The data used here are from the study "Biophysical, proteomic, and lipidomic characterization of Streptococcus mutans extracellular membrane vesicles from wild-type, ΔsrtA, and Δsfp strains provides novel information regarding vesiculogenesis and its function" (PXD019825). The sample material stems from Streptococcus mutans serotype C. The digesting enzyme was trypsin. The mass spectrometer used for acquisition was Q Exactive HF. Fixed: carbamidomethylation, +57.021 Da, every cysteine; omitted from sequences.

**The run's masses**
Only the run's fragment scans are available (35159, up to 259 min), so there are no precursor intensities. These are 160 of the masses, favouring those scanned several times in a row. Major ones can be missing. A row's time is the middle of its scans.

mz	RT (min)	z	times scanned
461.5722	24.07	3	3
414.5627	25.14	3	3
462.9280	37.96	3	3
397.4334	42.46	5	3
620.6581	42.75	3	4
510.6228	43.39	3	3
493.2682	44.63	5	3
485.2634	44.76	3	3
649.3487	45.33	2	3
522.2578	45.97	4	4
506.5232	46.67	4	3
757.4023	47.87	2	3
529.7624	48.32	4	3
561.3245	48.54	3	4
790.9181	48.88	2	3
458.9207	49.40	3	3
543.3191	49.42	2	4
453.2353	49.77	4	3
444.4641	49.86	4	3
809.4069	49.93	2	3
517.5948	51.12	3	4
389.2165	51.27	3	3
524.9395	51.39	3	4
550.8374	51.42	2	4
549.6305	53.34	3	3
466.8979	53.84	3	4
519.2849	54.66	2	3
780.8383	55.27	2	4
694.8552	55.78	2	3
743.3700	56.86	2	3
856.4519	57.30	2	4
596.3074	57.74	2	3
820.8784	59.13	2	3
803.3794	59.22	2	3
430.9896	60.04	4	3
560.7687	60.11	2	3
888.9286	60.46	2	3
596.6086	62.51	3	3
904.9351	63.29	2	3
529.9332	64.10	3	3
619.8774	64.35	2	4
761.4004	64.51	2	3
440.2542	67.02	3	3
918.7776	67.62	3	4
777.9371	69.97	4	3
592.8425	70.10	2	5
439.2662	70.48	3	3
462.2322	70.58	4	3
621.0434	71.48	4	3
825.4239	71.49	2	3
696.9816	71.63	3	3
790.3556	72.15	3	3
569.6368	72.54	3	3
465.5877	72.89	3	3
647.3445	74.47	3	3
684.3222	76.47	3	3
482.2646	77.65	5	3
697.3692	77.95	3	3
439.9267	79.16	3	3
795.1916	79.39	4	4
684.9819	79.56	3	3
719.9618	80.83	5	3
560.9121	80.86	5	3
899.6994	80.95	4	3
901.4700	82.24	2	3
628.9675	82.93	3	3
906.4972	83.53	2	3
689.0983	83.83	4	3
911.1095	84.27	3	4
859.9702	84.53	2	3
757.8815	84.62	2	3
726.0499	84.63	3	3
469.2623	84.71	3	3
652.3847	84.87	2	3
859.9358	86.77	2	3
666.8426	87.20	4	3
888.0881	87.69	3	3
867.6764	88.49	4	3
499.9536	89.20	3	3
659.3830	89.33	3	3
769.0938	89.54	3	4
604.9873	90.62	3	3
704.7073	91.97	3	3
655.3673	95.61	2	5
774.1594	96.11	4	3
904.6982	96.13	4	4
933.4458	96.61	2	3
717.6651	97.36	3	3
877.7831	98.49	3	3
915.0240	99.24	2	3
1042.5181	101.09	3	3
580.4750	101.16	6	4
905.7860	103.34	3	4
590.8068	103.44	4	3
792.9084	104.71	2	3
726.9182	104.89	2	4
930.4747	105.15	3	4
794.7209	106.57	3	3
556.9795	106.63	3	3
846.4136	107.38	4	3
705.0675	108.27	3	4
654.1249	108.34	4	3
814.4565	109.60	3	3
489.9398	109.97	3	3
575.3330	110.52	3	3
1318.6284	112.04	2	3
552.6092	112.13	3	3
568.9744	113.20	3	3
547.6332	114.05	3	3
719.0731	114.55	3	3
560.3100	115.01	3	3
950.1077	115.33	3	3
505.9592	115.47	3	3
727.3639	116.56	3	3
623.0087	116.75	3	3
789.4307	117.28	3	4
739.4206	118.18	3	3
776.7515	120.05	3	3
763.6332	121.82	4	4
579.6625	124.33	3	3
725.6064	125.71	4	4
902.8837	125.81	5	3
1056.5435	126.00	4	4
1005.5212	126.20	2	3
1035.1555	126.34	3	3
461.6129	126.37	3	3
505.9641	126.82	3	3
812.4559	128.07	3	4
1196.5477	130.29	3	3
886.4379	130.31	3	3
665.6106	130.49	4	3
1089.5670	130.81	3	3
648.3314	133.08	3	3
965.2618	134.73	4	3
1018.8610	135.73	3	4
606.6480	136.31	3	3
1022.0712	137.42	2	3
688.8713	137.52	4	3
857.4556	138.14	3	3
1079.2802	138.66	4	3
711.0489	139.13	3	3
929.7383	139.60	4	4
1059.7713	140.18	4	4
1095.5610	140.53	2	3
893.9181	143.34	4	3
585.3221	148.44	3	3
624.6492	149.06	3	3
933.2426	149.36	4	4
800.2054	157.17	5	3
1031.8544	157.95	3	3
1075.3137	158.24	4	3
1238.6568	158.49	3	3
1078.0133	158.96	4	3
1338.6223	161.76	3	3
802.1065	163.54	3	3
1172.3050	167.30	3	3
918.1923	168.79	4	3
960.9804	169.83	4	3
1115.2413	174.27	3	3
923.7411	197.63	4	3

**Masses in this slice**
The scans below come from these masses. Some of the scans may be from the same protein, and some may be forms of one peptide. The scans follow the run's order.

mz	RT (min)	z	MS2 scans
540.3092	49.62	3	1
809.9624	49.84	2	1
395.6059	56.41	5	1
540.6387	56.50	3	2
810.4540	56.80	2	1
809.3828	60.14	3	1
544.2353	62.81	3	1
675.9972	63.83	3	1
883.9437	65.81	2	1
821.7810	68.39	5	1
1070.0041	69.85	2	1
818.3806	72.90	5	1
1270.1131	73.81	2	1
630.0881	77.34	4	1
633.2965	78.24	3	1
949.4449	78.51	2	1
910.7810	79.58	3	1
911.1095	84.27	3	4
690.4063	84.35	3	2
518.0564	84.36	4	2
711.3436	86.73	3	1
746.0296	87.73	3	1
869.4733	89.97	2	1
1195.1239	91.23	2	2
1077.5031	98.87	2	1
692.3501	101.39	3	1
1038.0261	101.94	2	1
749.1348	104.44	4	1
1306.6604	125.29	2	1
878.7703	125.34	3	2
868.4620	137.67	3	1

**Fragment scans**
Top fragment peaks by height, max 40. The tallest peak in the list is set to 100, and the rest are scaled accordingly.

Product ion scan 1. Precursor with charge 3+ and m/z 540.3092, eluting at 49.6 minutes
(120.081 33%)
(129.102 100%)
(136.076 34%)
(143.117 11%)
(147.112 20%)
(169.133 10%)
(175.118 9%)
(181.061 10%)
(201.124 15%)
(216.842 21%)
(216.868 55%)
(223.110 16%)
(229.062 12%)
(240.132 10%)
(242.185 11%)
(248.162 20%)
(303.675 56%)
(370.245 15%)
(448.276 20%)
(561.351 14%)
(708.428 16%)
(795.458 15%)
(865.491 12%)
Putative IDs: {"LKQPVNGSSFISITK": 0.99}
Fragment matches:
  120.081 imm. F
  129.102 y1-18
  147.112 y1
  242.185 b2
  248.162 y2
  370.245 b3
  448.276 y4
  708.428 y6
  795.458 y7

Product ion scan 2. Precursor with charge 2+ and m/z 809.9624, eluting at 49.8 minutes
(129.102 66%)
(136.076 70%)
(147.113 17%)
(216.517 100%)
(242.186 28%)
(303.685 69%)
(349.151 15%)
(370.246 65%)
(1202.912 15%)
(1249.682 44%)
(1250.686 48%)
Same neutral mass as scan 1, in a different charge state and at about the same time. Recurring here: scan 1's b2, b3 and y1.
Putative IDs: {"LKQPVNGSSFISITK": 0.60}
Fragment matches:
  129.102 y1-18
  147.113 y1
  242.186 b2
  370.246 b3
  1249.682 y12
  1250.686 y12 M+1

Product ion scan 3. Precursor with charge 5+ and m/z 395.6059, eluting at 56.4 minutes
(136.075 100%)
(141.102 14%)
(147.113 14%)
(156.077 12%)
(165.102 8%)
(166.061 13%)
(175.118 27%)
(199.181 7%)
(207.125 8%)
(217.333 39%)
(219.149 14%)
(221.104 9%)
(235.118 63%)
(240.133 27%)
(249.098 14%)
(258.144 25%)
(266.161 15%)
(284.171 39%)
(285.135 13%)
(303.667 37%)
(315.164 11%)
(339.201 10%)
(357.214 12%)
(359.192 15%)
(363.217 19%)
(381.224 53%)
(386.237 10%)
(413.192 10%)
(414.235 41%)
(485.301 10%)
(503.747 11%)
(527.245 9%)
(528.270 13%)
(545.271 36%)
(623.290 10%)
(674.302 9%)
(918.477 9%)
Putative IDs: {"KEVGMVFQHFNLYPHK": 0.99}
Fragment matches:
  136.075 imm. Y
  147.113 y1
  207.125 internal-PH-28
  235.118 internal-PH
  240.133 b2-18
  258.144 b2
  266.161 y2-18
  284.171 y2
  285.135 internal-HF
  339.201 b3-18
  357.214 b3
  381.224 y3
  386.237 a4
  413.192 internal-FQH
  414.235 b4
  528.270 y8^2+
  545.271 b5
  918.477 y7

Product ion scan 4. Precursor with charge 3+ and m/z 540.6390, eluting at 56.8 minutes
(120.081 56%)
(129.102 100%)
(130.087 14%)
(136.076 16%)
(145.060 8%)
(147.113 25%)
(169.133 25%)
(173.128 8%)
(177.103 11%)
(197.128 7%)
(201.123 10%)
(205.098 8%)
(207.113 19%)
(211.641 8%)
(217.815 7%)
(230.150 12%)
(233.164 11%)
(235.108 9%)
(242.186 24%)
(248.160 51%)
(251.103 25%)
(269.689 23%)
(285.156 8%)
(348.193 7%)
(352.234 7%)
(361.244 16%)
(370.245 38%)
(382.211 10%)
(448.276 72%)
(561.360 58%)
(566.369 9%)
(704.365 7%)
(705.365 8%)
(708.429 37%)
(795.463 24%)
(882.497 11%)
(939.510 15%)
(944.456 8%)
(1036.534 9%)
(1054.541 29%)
Against scan 1, the neutral mass is about 0.99 Da heavier. The peaks in common include that scan's b2, b3, y1, y2, y4, y6 and y7.
Putative IDs: {"LKQPVN(+0.98)GSSFISITK": 0.99}
Fragment matches:
  120.081 imm. F
  129.102 y1-18
  130.087 y1-17
  145.060 internal-GS
  147.113 y1
  169.133 internal-PV-28
  173.128 internal-IS-28
  197.128 internal-PV
  201.123 internal-IS
  207.113 internal-SF-28
  230.150 y2-18
  235.108 internal-SF
  242.186 b2
  248.160 y2
  348.193 internal-SFI
  352.234 b3-18
  361.244 y3
  370.245 b3
  448.276 y4
  561.360 y5
  566.369 b5
  708.429 y6
  795.463 y7
  882.497 y8
  939.510 y9
  1036.534 y10-18
  1054.541 y10

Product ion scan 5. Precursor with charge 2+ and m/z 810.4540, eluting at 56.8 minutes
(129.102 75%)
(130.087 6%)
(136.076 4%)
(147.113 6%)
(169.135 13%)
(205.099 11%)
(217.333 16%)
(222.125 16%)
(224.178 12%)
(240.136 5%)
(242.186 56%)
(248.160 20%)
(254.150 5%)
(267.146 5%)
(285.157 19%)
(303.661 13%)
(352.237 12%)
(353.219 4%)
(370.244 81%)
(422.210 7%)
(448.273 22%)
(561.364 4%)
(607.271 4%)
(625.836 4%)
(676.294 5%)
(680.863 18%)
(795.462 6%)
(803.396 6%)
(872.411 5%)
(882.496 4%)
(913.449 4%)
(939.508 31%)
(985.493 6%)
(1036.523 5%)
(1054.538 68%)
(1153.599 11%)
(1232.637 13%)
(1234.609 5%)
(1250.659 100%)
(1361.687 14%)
The same neutral mass as scan 4, in a different charge state and at about the same time. The peaks in common include that scan's y1, y2, y4, y5, y7, y8, y9 and y10.
Putative IDs: {"LKQPVN(+0.98)GSSFISITK": 0.99}
Fragment matches:
  129.102 y1-18
  130.087 y1-17
  147.113 y1
  224.178 b2-18
  242.186 b2
  248.160 y2
  352.237 b3-18
  353.219 b3-17
  370.244 b3
  448.273 y4
  561.364 y5
  625.836 y12^2+
  680.863 y13-18^2+
  795.462 y7
  882.496 y8
  939.508 y9
  1036.523 y10-18
  1054.538 y10
  1153.599 y11
  1232.637 y12-18
  1250.659 y12
  1361.687 y13-17

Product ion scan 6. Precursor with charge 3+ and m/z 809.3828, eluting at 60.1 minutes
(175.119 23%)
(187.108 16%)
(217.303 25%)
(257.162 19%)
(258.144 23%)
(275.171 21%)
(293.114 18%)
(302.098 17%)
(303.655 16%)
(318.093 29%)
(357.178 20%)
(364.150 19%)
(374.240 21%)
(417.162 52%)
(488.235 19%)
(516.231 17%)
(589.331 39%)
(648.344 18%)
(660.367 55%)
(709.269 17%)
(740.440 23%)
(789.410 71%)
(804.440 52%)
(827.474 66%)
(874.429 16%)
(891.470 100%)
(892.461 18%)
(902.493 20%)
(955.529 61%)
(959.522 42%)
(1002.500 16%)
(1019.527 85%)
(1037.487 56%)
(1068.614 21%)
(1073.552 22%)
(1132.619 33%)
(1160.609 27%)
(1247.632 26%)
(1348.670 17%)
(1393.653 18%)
Putative IDs: {"VSDDVYEAAQTSSNGLEASQVQK": 0.99}
Fragment matches:
  187.108 b2
  257.162 y2-18
  258.144 y2-17
  275.171 y2
  318.093 internal-SDD
  364.150 internal-YEA
  374.240 y3
  417.162 b4
  488.235 a5
  516.231 b5
  589.331 y5
  660.367 y6
  789.410 y7
  874.429 y17^2+
  902.493 y8
  959.522 y9
  1073.552 y10
  1247.632 y12
  1348.670 y13

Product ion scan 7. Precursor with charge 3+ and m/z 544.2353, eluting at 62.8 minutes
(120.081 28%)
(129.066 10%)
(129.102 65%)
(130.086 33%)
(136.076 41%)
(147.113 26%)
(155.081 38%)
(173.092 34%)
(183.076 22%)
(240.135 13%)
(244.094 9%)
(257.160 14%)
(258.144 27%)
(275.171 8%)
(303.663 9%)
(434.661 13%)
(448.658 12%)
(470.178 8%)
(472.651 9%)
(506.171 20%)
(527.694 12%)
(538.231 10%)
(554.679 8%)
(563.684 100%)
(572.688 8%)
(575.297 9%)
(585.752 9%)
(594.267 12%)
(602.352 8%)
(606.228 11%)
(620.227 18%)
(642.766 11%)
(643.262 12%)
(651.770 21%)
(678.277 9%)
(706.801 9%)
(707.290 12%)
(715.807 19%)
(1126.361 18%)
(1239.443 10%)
Putative IDs: {"M(+15.99)SSTEQETM(+15.99)QGIEK": 0.60}
Fragment matches:
  129.102 y1-18
  130.086 y1-17
  147.113 y1
  258.144 y2-18
  538.231 precursor-18^3+

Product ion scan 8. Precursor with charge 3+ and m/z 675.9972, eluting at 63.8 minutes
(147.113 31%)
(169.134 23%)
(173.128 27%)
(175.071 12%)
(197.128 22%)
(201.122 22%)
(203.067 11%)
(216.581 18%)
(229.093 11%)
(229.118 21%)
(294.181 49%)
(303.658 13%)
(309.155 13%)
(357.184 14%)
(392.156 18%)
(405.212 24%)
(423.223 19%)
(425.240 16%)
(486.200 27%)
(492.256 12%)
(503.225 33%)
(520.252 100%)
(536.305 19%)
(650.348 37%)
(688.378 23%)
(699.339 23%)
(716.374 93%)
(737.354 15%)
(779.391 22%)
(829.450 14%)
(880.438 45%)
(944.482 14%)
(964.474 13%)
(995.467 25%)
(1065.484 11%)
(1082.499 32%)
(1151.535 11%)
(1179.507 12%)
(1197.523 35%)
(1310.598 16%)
Putative IDs: {"KNNYPVLDSDTENLEFK": 0.99}
Fragment matches:
  147.113 y1
  169.134 internal-PV-28
  175.071 internal-DS-28
  197.128 internal-PV
  201.122 internal-LD-28
  203.067 internal-DS
  229.093 internal-NN
  229.118 internal-LD
  294.181 y2
  309.155 b5^2+
  357.184 b3
  392.156 internal-NNY
  405.212 y3-18
  423.223 y3
  425.240 internal-PVLD
  492.256 a4
  503.225 b4-17
  520.252 b4
  536.305 y4
  650.348 y5
  688.378 a6
  699.339 b6-17
  716.374 b6
  779.391 y6
  829.450 b7
  880.438 y7
  944.482 b8
  995.467 y8
  1082.499 y9
  1179.507 y10-18
  1197.523 y10
  1310.598 y11

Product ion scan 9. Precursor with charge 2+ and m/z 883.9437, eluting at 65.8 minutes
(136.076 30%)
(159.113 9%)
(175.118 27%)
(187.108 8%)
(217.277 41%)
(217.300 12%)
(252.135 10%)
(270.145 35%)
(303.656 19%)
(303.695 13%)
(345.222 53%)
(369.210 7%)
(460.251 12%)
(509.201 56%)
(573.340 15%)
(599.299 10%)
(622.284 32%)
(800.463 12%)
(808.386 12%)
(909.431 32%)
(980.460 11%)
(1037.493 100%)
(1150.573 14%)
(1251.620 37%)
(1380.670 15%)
Putative IDs: {"LSSVETLGATSVICSDK": 0.99}
Fragment matches:
  159.113 internal-SV-28
  187.108 internal-SV
  270.145 b3-18
  369.210 b4-18
  509.201 y4
  599.299 b6-18
  622.284 y5
  808.386 y7
  909.431 y8
  980.460 y9
  1037.493 y10
  1150.573 y11
  1251.620 y12
  1380.670 y13

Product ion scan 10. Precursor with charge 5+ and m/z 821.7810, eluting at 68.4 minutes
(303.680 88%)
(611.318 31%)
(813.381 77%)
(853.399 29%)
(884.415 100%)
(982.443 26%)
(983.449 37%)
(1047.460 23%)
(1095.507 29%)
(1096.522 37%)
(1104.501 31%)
Putative IDs: {"TGTLTQNEM(+15.99)TVNHVWTLNHEYEVTGQGYASDGHLER with an M+1 precursor": 0.40, "TGTLTQNEM(+15.99)TVN(+0.98)HVWTLNHEYEVTGQGYASDGHLER": 0.05, "TGTLTQN(+0.98)EM(+15.99)TVNHVWTLNHEYEVTGQGYASDGHLER": 0.05, "TGTLTQNEM(+15.99)TVNHVWTLN(+0.98)HEYEVTGQGYASDGHLER": 0.05}
Fragment matches, taking the likeliest candidate:
  611.318 y5
  813.381 y7
  884.415 y8
  1104.501 y10

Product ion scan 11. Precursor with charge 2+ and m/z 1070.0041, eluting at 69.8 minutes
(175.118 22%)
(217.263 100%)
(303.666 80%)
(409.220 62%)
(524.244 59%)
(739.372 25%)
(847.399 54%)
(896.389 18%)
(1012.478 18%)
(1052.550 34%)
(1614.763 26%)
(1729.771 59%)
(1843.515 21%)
Putative IDs: {"DLTDTDREAILAANDDYAR with an M+1 precursor": 0.90}
Fragment matches:
  175.118 y1
  409.220 y3
  524.244 y4
  739.372 y13^2+
  847.399 y15^2+
  1614.763 b15
  1729.771 b16

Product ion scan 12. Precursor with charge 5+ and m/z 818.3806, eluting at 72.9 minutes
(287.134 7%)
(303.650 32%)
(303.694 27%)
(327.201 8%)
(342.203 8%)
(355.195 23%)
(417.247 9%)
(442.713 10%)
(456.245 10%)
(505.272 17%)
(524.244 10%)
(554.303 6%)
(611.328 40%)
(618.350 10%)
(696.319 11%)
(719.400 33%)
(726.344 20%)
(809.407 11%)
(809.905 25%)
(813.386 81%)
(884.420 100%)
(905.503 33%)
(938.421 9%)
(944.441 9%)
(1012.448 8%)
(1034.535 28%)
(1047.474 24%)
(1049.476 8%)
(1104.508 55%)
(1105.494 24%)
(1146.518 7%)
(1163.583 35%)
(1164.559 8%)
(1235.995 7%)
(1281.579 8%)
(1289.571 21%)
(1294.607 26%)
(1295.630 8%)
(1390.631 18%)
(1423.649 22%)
Putative IDs: {"TGTLTQNEMTVNHVWTLNHEYEVTGQGYASDGHLER": 0.90}
Fragment matches:
  287.134 y2-17
  355.195 b4-18
  417.247 y3
  442.713 y8^2+
  456.245 b5-18
  524.244 y9^2+
  554.303 y4
  611.328 y5
  726.344 y6
  813.386 y7
  884.420 y8
  1047.474 y9
  1104.508 y10
  1281.579 y22^2+
  1289.571 y12
  1390.631 y13

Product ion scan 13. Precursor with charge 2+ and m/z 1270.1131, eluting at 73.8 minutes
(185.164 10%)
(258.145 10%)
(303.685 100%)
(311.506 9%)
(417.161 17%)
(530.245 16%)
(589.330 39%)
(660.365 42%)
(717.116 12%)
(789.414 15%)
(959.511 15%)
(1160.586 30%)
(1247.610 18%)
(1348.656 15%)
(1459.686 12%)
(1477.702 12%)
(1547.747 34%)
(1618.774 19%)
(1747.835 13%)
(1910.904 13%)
Compared with scan 6, the neutral mass is about 113.09 Da heavier. Shared peaks include scan 6's y5, y6, y7, y9, y12 and y13. Moved by the same mass: that scan's b4 to 530.245 (b5 here).
Putative IDs: {"LVSDDVYEAAQTSSNGLEASQVQK": 0.99}
Fragment matches:
  185.164 a2
  258.145 y2-17
  417.161 internal-VSDD
  530.245 b5
  589.330 y5
  660.365 y6
  789.414 y7
  959.511 y9
  1160.586 y11
  1247.610 y12
  1348.656 y13
  1459.686 y14-17
  1547.747 y15
  1618.774 y16
  1747.835 y17
  1910.904 y18

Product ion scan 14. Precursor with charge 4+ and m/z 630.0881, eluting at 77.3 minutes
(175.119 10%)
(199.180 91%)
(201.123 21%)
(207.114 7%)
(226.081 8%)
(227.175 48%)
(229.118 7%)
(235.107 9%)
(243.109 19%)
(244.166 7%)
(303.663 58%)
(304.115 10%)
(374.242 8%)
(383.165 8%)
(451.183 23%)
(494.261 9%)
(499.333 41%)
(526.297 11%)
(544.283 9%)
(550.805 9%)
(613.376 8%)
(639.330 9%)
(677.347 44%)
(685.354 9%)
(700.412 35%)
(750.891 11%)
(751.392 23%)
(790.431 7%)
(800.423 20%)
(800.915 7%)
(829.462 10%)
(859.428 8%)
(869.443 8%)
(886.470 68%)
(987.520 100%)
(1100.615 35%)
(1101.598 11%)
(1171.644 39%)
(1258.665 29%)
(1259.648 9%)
Putative IDs: {"IIFSTDLQVNQSALTGESNPVRK": 0.99}
Fragment matches:
  199.180 a2
  201.123 internal-DL-28
  207.114 internal-FS-28
  227.175 b2
  229.118 internal-DL
  235.107 internal-FS
  243.109 internal-NQ
  304.115 internal-STD
  374.242 b3
  451.183 internal-FSTD
  494.261 y9^2+
  499.333 y4
  550.805 y10^2+
  613.376 y5
  677.347 b6
  685.354 y13-17^2+
  700.412 y6
  750.891 y14^2+
  790.431 b7
  800.423 y15^2+
  829.462 y7
  869.443 y8-17
  886.470 y8
  987.520 y9
  1100.615 y10
  1171.644 y11
  1258.665 y12
  1259.648 b11

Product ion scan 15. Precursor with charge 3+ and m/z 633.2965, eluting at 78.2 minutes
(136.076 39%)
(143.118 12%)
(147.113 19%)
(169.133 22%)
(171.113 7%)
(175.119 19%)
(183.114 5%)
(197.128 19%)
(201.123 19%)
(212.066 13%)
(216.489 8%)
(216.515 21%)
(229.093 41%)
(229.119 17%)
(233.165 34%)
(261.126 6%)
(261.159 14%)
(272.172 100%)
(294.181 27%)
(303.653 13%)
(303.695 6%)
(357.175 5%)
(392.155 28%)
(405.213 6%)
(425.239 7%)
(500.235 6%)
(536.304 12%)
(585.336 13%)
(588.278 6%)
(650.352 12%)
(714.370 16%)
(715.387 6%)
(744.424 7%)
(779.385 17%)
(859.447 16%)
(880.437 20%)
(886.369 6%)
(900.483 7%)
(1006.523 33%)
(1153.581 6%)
Compared with scan 8, the neutral mass is about 128.10 Da lighter. Recurring here: scan 8's y1, y2, y4, y5, y6 and y7. Moved by the same mass: scan 8's b4 to 392.155 (b3 here), b6 to 588.278 (b5 here).
Putative IDs: {"NNYPVLDSDTENLEFK": 0.99}
Fragment matches:
  136.076 imm. Y
  147.113 y1
  212.066 b2-17
  229.093 b2
  294.181 y2
  357.175 internal-ENL
  392.155 b3
  405.213 y3-18
  425.239 internal-PVLD
  536.304 y4
  588.278 b5
  650.352 y5
  779.385 y6
  880.437 y7

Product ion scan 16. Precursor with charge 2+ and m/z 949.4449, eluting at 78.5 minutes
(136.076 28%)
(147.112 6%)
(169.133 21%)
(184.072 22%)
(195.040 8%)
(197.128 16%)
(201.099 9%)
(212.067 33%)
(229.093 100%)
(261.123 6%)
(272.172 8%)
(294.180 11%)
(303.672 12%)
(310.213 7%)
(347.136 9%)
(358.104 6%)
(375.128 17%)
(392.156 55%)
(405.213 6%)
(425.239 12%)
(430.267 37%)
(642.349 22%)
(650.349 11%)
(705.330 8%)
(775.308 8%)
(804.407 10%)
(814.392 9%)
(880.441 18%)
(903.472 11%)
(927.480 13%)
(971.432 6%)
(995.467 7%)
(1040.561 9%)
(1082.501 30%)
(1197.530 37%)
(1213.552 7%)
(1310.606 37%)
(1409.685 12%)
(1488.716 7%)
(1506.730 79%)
Same neutral mass as scan 15, at another charge and at about the same time. The peaks in common include scan 15's b2, b3, y1, y2, y5 and y7.
Putative IDs: {"NNYPVLDSDTENLEFK": 0.99}
Fragment matches:
  136.076 imm. Y
  147.112 y1
  169.133 internal-PV-28
  197.128 internal-PV
  201.099 a2
  212.067 b2-17
  229.093 b2
  261.123 internal-YP
  294.180 y2
  310.213 internal-PVL
  375.128 b3-17
  392.156 b3
  405.213 y3-18
  425.239 internal-PVLD
  650.349 y5
  880.441 y7
  995.467 y8
  1082.501 y9
  1197.530 y10
  1310.606 y11
  1409.685 y12
  1488.716 y13-18
  1506.730 y13

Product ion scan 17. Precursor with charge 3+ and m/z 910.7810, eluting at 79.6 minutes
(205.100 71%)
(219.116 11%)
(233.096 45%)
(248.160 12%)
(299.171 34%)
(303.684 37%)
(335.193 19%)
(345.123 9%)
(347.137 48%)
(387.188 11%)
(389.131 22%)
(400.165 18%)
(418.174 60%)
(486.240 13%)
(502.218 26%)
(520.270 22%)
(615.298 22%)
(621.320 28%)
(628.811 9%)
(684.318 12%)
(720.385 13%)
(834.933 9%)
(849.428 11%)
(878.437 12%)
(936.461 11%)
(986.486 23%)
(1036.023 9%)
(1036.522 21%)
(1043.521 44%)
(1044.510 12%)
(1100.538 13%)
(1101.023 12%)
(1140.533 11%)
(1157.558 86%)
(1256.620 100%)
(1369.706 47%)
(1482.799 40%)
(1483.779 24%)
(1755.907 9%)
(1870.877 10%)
Putative IDs: {"TMNALESIDSGELIVNGHEVTNASTK": 0.99}
Fragment matches:
  205.100 a2
  233.096 b2
  248.160 y2
  299.171 internal-NAL
  335.193 y3
  347.137 b3
  387.188 internal-SGEL
  389.131 internal-DSGE
  400.165 b4-18
  418.174 b4
  520.270 y5
  621.320 y6
  628.811 y12^2+
  720.385 y7
  834.933 y16^2+
  849.428 y8
  878.437 y17^2+
  986.486 y9
  1036.023 y20^2+
  1036.522 y20^2+ M+1
  1043.521 y10
  1100.538 y21^2+
  1140.533 y11-17
  1157.558 y11
  1256.620 y12
  1369.706 y13
  1482.799 y14
  1755.907 y17
  1870.877 y18

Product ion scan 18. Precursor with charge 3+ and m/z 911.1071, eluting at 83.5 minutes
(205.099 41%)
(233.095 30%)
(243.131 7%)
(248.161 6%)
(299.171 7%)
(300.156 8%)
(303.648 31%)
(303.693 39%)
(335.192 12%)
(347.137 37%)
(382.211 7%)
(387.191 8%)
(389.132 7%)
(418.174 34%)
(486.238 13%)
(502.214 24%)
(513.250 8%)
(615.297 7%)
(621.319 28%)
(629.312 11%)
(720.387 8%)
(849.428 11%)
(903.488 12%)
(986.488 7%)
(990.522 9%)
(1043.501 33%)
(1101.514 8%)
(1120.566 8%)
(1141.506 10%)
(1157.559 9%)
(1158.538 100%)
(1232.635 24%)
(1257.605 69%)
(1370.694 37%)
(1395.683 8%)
Compared with scan 17, this peptide measures about 0.98 Da heavier. The peaks in common include that scan's b4, y2, y3, y6, y7, y8, y9 and y10. Moved by the same mass, divided by the ion's charge: that scan's y11 to 1158.538, y12 to 1257.605, y12^2+ to 629.312, y13 to 1370.694.
Putative IDs: {"TMNALESIDSGELIVN(+0.98)GHEVTNASTK": 0.98}
Fragment matches:
  205.099 a2
  233.095 b2
  243.131 internal-LE
  248.161 y2
  299.171 internal-NAL
  300.156 internal-GEL
  335.192 y3
  347.137 b3
  389.132 internal-DSGE
  418.174 b4
  513.250 b5-18
  621.319 y6
  629.312 y12^2+
  720.387 y7
  849.428 y8
  986.488 y9
  1043.501 y10
  1141.506 y11-17
  1158.538 y11
  1257.605 y12
  1370.694 y13

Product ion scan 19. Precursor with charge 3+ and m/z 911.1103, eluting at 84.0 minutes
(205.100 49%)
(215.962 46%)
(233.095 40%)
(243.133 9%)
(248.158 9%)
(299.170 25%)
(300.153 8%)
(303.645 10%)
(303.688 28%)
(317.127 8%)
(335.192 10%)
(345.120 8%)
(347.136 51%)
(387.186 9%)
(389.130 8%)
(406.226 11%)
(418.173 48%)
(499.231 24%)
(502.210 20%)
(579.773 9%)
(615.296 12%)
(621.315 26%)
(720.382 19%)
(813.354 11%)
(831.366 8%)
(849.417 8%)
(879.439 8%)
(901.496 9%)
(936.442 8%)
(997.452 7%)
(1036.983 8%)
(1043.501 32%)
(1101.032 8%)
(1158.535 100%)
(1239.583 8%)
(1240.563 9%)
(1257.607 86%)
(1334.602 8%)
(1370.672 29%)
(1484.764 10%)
The same precursor as scan 18. The peaks in common include that scan's y3, y6, y7, y8, y10, y11, y12 and y13.
Putative IDs: {"TMNALESIDSGELIVN(+0.98)GHEVTNASTK": 0.99}
Fragment matches:
  205.100 a2
  233.095 b2
  243.133 internal-LE
  248.158 y2
  299.170 internal-NAL
  300.153 internal-GEL
  317.127 internal-MNA
  335.192 y3
  347.136 b3
  387.186 internal-SGEL
  389.130 internal-DSGE
  406.226 y4
  418.173 b4
  579.773 y11^2+
  621.315 y6
  720.382 y7
  849.417 y8
  936.442 y18^2+
  997.452 b19-18^2+
  1043.501 y10
  1101.032 y21^2+
  1158.535 y11
  1239.583 y12-18
  1240.563 y12-17
  1257.607 y12
  1370.672 y13

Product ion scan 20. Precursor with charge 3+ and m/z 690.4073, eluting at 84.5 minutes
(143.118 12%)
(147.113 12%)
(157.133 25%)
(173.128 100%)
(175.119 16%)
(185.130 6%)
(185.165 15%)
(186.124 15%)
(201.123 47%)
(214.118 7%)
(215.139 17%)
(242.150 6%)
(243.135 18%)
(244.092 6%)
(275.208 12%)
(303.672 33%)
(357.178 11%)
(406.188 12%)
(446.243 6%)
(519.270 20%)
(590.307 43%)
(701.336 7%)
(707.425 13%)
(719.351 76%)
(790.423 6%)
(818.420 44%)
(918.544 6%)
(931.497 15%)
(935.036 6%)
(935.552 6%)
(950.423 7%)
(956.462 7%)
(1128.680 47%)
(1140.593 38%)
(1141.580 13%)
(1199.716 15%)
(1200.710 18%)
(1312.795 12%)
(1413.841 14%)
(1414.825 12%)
Putative IDs: {"TVLENVTLAPIKVLGMDKK": 0.90}
Fragment matches:
  147.113 y1
  173.128 a2
  201.123 b2
  275.208 y2
  357.178 internal-LEN
  707.425 y13^2+
  918.544 y8
  935.036 y17^2+
  1128.680 y10
  1199.716 y11
  1200.710 y11 M+1
  1312.795 y12
  1413.841 y13

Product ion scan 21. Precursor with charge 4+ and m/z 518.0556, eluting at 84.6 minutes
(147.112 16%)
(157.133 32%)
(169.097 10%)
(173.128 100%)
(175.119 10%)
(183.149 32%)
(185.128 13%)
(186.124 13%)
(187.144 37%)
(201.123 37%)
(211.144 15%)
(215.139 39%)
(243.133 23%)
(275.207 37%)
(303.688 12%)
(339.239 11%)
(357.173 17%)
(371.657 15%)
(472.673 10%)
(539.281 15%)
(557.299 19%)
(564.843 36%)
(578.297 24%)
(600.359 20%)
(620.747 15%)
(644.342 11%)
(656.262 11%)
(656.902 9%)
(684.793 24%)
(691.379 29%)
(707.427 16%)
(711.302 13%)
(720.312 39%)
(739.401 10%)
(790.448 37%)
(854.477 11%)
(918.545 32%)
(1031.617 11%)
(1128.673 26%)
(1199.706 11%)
Same neutral mass as scan 20, in a different charge state and at about the same time. Recurring here: scan 20's b2, y1, y2, y8, y10, y11 and y13^2+.
Putative IDs: {"TVLENVTLAPIKVLGMDKK": 0.99}
Fragment matches:
  147.112 y1
  157.133 internal-LA-28
  169.097 internal-AP
  173.128 a2
  183.149 internal-PI-28
  185.128 internal-LA
  187.144 internal-TL-28
  201.123 b2
  211.144 internal-PI
  215.139 internal-TL
  243.133 internal-LE
  275.207 y2
  339.239 internal-PIK
  357.173 internal-LEN
  539.281 b5-18
  557.299 b5
  564.843 y10^2+
  578.297 y5
  600.359 y11^2+
  656.902 y12^2+
  691.379 y6
  707.427 y13^2+
  739.401 b7-18
  790.448 y7
  918.545 y8
  1031.617 y9
  1128.673 y10
  1199.706 y11

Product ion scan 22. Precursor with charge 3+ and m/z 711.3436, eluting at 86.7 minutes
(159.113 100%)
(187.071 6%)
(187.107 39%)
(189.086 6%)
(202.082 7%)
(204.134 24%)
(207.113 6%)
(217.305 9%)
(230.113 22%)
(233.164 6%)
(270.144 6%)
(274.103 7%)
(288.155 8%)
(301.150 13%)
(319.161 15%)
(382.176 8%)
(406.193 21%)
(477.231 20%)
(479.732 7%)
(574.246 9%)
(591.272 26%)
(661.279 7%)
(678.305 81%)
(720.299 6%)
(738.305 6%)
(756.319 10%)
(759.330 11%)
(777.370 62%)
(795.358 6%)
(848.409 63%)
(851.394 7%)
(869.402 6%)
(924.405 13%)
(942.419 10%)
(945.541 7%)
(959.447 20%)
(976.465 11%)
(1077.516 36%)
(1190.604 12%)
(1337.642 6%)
Putative IDs: {"SVTSGESFFITQAVSNASDGK": 0.99}
Fragment matches:
  159.113 a2
  187.071 internal-GE
  187.107 b2
  189.086 internal-TS
  202.082 internal-SN
  204.134 y2
  230.113 y5-18^2+
  270.144 b3-18
  274.103 internal-SGE
  288.155 b3
  301.150 y3-18
  319.161 y3
  382.176 internal-SFF
  406.193 y4
  477.231 y5
  479.732 y10-18^2+
  574.246 y6-17
  591.272 y6
  661.279 y7-17
  678.305 y7
  777.370 y8
  795.358 b8
  848.409 y9
  924.405 b9-18
  942.419 b9
  959.447 y10-17
  976.465 y10
  1077.516 y11
  1190.604 y12
  1337.642 b13-18

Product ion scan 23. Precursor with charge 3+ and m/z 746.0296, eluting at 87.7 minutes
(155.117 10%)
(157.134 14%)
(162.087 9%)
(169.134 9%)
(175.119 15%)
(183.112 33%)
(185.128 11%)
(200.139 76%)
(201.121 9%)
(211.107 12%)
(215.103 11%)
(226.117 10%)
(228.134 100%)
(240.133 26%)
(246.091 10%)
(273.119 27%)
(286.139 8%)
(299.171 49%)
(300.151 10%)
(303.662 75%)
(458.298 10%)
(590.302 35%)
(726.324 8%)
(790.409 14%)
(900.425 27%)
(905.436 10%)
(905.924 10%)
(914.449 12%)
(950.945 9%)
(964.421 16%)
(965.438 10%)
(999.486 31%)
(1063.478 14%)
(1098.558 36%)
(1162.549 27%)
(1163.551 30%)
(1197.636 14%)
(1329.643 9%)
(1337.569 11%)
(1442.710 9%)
Putative IDs: {"NLALEGMNMVVVTHEM(+15.99)GFAR with an M+1 precursor": 0.90}
Fragment matches:
  175.119 y1
  200.139 a2
  211.107 b2-17
  228.134 b2
  299.171 b3
  726.324 y6
  900.425 y8-64
  964.421 y8
  1063.478 y9
  1162.549 y10
  1163.551 y10 M+1
  1197.636 y11-64
  1442.710 y13-64

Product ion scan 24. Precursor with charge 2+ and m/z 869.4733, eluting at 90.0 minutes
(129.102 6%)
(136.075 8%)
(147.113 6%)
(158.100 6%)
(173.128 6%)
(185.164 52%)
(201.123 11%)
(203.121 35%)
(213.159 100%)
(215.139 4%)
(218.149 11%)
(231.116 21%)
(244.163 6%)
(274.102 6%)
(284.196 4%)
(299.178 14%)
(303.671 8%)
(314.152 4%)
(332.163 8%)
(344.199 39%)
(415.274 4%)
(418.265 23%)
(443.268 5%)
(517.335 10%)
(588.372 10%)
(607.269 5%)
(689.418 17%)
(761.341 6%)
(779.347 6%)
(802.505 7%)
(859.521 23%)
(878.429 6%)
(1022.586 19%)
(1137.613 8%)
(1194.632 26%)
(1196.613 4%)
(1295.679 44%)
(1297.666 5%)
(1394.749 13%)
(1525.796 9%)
Putative IDs: {"IVMVTGDYGLTAVSIAK": 0.99}
Fragment matches:
  129.102 y1-18
  136.075 imm. Y
  147.113 y1
  185.164 a2
  201.123 y2-17
  203.121 internal-VM-28
  213.159 b2
  215.139 internal-LT
  218.149 y2
  231.116 internal-VM
  274.102 internal-TGD
  314.152 internal-MVT-18
  332.163 internal-MVT
  344.199 b3
  415.274 a4
  418.265 y4
  443.268 b4
  517.335 y5
  588.372 y6
  689.418 y7
  802.505 y8
  859.521 y9
  1022.586 y10
  1137.613 y11
  1194.632 y12
  1295.679 y13
  1394.749 y14
  1525.796 y15

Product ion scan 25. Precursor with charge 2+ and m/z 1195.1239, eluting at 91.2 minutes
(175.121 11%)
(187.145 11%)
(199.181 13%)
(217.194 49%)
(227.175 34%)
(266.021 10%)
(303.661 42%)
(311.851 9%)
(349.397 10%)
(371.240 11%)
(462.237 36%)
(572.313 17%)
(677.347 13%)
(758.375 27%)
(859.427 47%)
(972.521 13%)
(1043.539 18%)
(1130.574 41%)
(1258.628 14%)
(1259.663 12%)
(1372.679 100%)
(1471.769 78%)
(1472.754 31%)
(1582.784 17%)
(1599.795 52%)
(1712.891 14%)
Relative to scan 14, this peptide measures about 128.09 Da lighter. Recurring here: that scan's b2, b6 and b11. Moved by the same mass: that scan's y4 to 371.240 (y3 here), y6 to 572.313 (y5 here), y8 to 758.375 (y7 here), y9 to 859.427 (y8 here), y10 to 972.521 (y9 here).
Putative IDs: {"IIFSTDLQVNQSALTGESNPVR": 0.99}
Fragment matches:
  175.121 y1
  199.181 a2
  227.175 b2
  371.240 y3
  572.313 y5
  677.347 b6
  758.375 y7
  859.427 y8
  972.521 y9
  1043.539 y10
  1130.574 y11
  1258.628 y12
  1259.663 b11
  1372.679 y13
  1471.769 y14
  1582.784 y15-17
  1599.795 y15
  1712.891 y16

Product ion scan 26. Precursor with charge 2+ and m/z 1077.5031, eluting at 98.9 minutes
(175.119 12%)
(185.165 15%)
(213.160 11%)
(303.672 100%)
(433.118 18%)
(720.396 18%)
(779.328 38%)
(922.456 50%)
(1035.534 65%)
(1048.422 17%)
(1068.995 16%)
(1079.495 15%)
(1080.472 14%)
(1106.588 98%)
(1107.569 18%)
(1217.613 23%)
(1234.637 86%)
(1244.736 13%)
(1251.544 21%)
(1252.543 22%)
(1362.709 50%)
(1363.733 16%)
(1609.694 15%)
Putative IDs: {"DMSDDDLKQALSDEVVFAR": 0.90}
Fragment matches:
  175.119 y1
  433.118 internal-SDDD
  720.396 y6
  922.456 y8
  1035.534 y9
  1048.422 b9
  1068.995 precursor-17^2+
  1106.588 y10
  1217.613 y11-17
  1234.637 y11

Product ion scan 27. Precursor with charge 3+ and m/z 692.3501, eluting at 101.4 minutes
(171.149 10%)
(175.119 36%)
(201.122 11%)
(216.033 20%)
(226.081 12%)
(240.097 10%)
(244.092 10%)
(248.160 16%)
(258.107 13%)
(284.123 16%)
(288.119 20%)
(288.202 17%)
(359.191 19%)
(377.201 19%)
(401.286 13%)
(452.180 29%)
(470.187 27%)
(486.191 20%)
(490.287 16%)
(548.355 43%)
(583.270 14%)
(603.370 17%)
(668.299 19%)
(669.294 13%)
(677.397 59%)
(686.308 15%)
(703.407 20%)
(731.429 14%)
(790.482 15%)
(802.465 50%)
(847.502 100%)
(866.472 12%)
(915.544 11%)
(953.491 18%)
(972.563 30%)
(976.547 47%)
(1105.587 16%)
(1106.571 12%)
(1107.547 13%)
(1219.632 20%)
Putative IDs: {"NNQEVTVANEEGLEFLLR": 0.99}
Fragment matches:
  175.119 y1
  201.122 internal-VT
  226.081 internal-NE-18
  240.097 internal-QE-18
  244.092 internal-NE
  258.107 internal-QE
  288.202 y2
  401.286 y3
  486.191 b4
  548.355 y4
  668.299 b6-18
  677.397 y5
  686.308 b6
  790.482 y6
  847.502 y7
  976.547 y8
  1105.587 y9
  1219.632 y10

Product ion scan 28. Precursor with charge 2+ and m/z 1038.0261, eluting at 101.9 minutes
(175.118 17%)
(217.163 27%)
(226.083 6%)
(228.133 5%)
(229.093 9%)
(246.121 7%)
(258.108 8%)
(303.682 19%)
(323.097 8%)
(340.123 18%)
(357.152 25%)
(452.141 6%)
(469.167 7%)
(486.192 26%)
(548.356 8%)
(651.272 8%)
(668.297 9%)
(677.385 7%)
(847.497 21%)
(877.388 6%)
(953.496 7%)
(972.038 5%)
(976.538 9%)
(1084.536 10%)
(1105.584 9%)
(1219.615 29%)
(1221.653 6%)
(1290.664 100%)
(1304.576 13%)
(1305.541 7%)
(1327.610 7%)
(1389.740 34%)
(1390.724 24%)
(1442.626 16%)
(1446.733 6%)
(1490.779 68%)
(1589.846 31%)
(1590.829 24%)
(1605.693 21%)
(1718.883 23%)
The same neutral mass as scan 27, in a different charge state. Shared peaks include scan 27's b4, y1, y4, y5, y7, y8, y9 and y10.
Putative IDs: {"NNQEVTVANEEGLEFLLR": 0.99}
Fragment matches:
  175.118 y1
  229.093 b2
  258.108 internal-QE
  340.123 b3-17
  357.152 b3
  469.167 b4-17
  486.192 b4
  548.356 y4
  668.297 b6-18
  677.385 y5
  847.497 y7
  976.538 y8
  1105.584 y9
  1219.615 y10
  1290.664 y11
  1389.740 y12
  1490.779 y13
  1589.846 y14
  1718.883 y15

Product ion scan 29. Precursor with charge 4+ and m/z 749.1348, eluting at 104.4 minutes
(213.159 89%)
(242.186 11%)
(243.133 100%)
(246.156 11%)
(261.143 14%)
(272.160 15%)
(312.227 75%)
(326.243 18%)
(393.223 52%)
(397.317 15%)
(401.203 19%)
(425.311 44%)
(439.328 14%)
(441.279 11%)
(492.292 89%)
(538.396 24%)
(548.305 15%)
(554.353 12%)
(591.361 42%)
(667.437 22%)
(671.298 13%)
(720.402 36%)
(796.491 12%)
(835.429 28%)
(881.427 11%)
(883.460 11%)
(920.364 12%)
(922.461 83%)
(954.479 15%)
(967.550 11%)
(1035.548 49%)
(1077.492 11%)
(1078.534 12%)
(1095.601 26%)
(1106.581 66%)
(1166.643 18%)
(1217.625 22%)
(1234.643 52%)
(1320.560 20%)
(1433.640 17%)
Relative to scan 26, the neutral mass is about 839.52 Da heavier. Recurring here: that scan's y6, y8, y9, y10 and y11.
Putative IDs: {"VVTGLELKDMSDDDLKQALSDEVVFAR": 0.90}
Fragment matches:
  242.186 internal-LK
  243.133 internal-LE
  246.156 y2
  272.160 internal-TGL
  393.223 y3
  401.203 internal-TGLE
  441.279 internal-LKQA
  492.292 y4
  591.361 y5
  720.402 y6
  835.429 y7
  922.461 y8
  1035.548 y9
  1077.492 y19^2+
  1106.581 y10
  1217.625 y11-17
  1234.643 y11

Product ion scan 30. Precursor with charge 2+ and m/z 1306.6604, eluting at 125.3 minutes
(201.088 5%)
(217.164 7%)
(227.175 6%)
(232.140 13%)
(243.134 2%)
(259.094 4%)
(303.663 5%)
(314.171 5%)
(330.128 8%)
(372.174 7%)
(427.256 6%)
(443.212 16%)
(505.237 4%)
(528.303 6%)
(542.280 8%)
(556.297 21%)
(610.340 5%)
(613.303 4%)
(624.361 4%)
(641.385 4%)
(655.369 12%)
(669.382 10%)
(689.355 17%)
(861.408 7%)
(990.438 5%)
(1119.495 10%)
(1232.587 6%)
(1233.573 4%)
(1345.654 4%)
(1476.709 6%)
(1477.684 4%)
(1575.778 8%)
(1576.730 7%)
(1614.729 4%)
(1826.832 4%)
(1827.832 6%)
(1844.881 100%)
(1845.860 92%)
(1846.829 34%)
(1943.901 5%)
Putative IDs: {"ILAEELVPGDVMLIEEGDAISADGR": 0.99}
Fragment matches:
  201.088 internal-AE
  227.175 b2
  232.140 y2
  243.134 internal-EL
  259.094 internal-EE
  314.171 internal-LAE
  330.128 internal-AEE
  372.174 internal-EEL
  427.256 b4
  443.212 internal-LAEE
  505.237 y5
  528.303 a5
  556.297 b5
  613.303 internal-PGDVML
  641.385 a6
  669.382 b6
  689.355 y7
  861.408 y9
  990.438 y10
  1119.495 y11
  1232.587 y12
  1345.654 y13
  1476.709 y14
  1575.778 y15
  1826.832 y18-18
  1827.832 y18-17
  1844.881 y18
  1943.901 y19

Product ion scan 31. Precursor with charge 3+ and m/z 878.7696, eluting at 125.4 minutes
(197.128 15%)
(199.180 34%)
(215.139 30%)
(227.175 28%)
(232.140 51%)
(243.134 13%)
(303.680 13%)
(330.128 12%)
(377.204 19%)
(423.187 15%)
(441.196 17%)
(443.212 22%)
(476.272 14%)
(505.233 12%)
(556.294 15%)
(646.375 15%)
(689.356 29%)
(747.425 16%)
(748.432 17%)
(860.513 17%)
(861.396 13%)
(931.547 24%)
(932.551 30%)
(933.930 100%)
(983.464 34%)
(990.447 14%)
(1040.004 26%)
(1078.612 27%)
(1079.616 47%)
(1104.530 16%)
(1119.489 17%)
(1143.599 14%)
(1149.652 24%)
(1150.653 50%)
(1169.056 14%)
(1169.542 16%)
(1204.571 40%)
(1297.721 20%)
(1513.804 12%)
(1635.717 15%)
Compared with scan 30, the neutral mass is about 21.98 Da heavier. Shared peaks include that scan's b2, b5, y2, y5, y7, y9, y10 and y11.
Putative IDs: {"ILAEELVPGDVMLIEEGDAISADGR + a sodium ion in place of a proton (+21.982 Da) (site open)": 0.90}
Fragment matches:
  197.128 internal-VP
  199.180 a2
  215.139 internal-EL-28
  227.175 b2
  232.140 y2
  243.134 internal-EL
  330.128 internal-AEE
  443.212 internal-LAEE
  505.233 y5
  556.294 b5
  689.356 y7
  861.396 y9
  933.930 y18^2+
  983.464 y19^2+
  990.447 y10
  1040.004 y20^2+
  1104.530 y21^2+
  1119.489 y11
  1169.056 y22^2+
  1204.571 y23^2+

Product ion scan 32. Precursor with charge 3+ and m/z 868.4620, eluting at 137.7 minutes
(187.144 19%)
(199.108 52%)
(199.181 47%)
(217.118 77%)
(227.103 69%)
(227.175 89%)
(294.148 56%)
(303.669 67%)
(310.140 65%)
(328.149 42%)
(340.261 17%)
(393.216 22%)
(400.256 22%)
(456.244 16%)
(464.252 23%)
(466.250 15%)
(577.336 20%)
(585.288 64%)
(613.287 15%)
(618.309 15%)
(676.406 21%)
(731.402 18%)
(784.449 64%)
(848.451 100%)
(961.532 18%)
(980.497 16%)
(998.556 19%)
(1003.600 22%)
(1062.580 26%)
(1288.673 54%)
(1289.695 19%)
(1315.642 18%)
Putative IDs: {"LLLFDEPTSALDPETIGDVLAVM(+15.99)K": 0.90}
Fragment matches:
  199.108 internal-PT
  199.181 a2
  227.103 internal-EP
  227.175 b2
  294.148 y2
  310.140 internal-EPT-18
  328.149 internal-EPT
  340.261 b3
  393.216 y3
  400.256 y4-64
  464.252 y4
  577.336 y5
  585.288 internal-PTSALD
  676.406 y6
  731.402 b6
  784.449 y8-64
  848.451 y8
  961.532 y9
  1062.580 y10
  1288.673 y12

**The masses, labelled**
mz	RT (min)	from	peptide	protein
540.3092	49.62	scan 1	LKQPVNGSSFISITK	Cation-transporting P-type ATPase (A0AAX1K2Q8)
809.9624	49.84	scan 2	LKQPVNGSSFISITK (uncertain)	Cation-transporting P-type ATPase (A0AAX1K2Q8), if the peptide is right
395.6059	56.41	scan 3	KEVGMVFQHFNLYPHK	glnQ
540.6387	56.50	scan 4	LKQPVN(+0.98)GSSFISITK	Cation-transporting P-type ATPase (A0AAX1K2Q8)
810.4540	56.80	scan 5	LKQPVN(+0.98)GSSFISITK	Cation-transporting P-type ATPase (A0AAX1K2Q8)
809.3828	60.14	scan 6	VSDDVYEAAQTSSNGLEASQVQK	Cation-transporting P-type ATPase (A0AAX1K2Q8)
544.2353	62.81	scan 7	M(+15.99)SSTEQETM(+15.99)QGIEK (uncertain)	Cation-transporting P-type ATPase (A0AAX1K2Q8), if the peptide is right
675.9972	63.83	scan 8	KNNYPVLDSDTENLEFK	Cation-transporting P-type ATPase (A0AAX1K2Q8)
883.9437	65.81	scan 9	LSSVETLGATSVICSDK	Cation-transporting P-type ATPase (A0AAX1K2Q8)
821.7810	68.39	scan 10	TGTLTQNEM(+15.99)TVNHVWTLNHEYEVTGQGYASDGHLER with an M+1 precursor (only a guess)	Cation-transporting P-type ATPase (A0AAX1K2Q8), if the peptide is right
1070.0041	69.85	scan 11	DLTDTDREAILAANDDYAR with an M+1 precursor	Cation-transporting P-type ATPase (A0AAX1K2Q8)
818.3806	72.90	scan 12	TGTLTQNEMTVNHVWTLNHEYEVTGQGYASDGHLER	Cation-transporting P-type ATPase (A0AAX1K2Q8)
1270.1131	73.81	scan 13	LVSDDVYEAAQTSSNGLEASQVQK	Cation-transporting P-type ATPase (A0AAX1K2Q8)
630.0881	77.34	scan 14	IIFSTDLQVNQSALTGESNPVRK	Cation-transporting P-type ATPase (A0AAX1K2Q8)
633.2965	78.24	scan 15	NNYPVLDSDTENLEFK	Cation-transporting P-type ATPase (A0AAX1K2Q8)
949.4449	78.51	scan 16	NNYPVLDSDTENLEFK	Cation-transporting P-type ATPase (A0AAX1K2Q8)
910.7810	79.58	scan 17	TMNALESIDSGELIVNGHEVTNASTK	glnQ
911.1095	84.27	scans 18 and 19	TMNALESIDSGELIVN(+0.98)GHEVTNASTK	glnQ
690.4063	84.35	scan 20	TVLENVTLAPIKVLGMDKK	glnQ
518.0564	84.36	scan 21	TVLENVTLAPIKVLGMDKK	glnQ
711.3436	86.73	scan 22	SVTSGESFFITQAVSNASDGK	HTH DNA-binding protein (Q8DVY0)
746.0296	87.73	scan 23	NLALEGMNMVVVTHEM(+15.99)GFAR with an M+1 precursor	glnQ
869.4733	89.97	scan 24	IVMVTGDYGLTAVSIAK	Cation-transporting P-type ATPase (A0AAX1K2Q8)
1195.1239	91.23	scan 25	IIFSTDLQVNQSALTGESNPVR	Cation-transporting P-type ATPase (A0AAX1K2Q8)
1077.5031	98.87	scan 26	DMSDDDLKQALSDEVVFAR	Cation-transporting P-type ATPase (A0AAX1K2Q8)
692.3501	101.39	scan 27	NNQEVTVANEEGLEFLLR	Cation-transporting P-type ATPase (A0AAX1K2Q8)
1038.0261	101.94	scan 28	NNQEVTVANEEGLEFLLR	Cation-transporting P-type ATPase (A0AAX1K2Q8)
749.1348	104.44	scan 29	VVTGLELKDMSDDDLKQALSDEVVFAR	Cation-transporting P-type ATPase (A0AAX1K2Q8)
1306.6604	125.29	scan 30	ILAEELVPGDVMLIEEGDAISADGR	Cation-transporting P-type ATPase (A0AAX1K2Q8)
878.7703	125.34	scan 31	ILAEELVPGDVMLIEEGDAISADGR with a sodium ion in place of a proton (+21.982 Da) (unlocalised)	Cation-transporting P-type ATPase (A0AAX1K2Q8)
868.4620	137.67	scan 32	LLLFDEPTSALDPETIGDVLAVM(+15.99)K	glnQ

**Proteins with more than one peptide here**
- Scans 1, 4, 5, 6, 8, 9, 11, 12, 13, 14, 15, 16, 24, 25, 26, 27, 28, 29, 30 and 31: 15 peptides of Cation-transporting P-type ATPase (IGS65_000915, A0AAX1K2Q8). These scans cover residues 15-38, 135-198, 320-390, 460-474, 495-513, 578-594 and 606-632 of its 930 residues. Scans 2, 7 and 10 may belong here too.
- Scans 3, 17, 18, 19, 20, 21, 23 and 32: 5 peptides of Amino acid ABC transporter, ATP-binding protein (glnQ, Q8DT63). These scans cover residues 48-73, 80-114 and 160-203 of its 260 residues.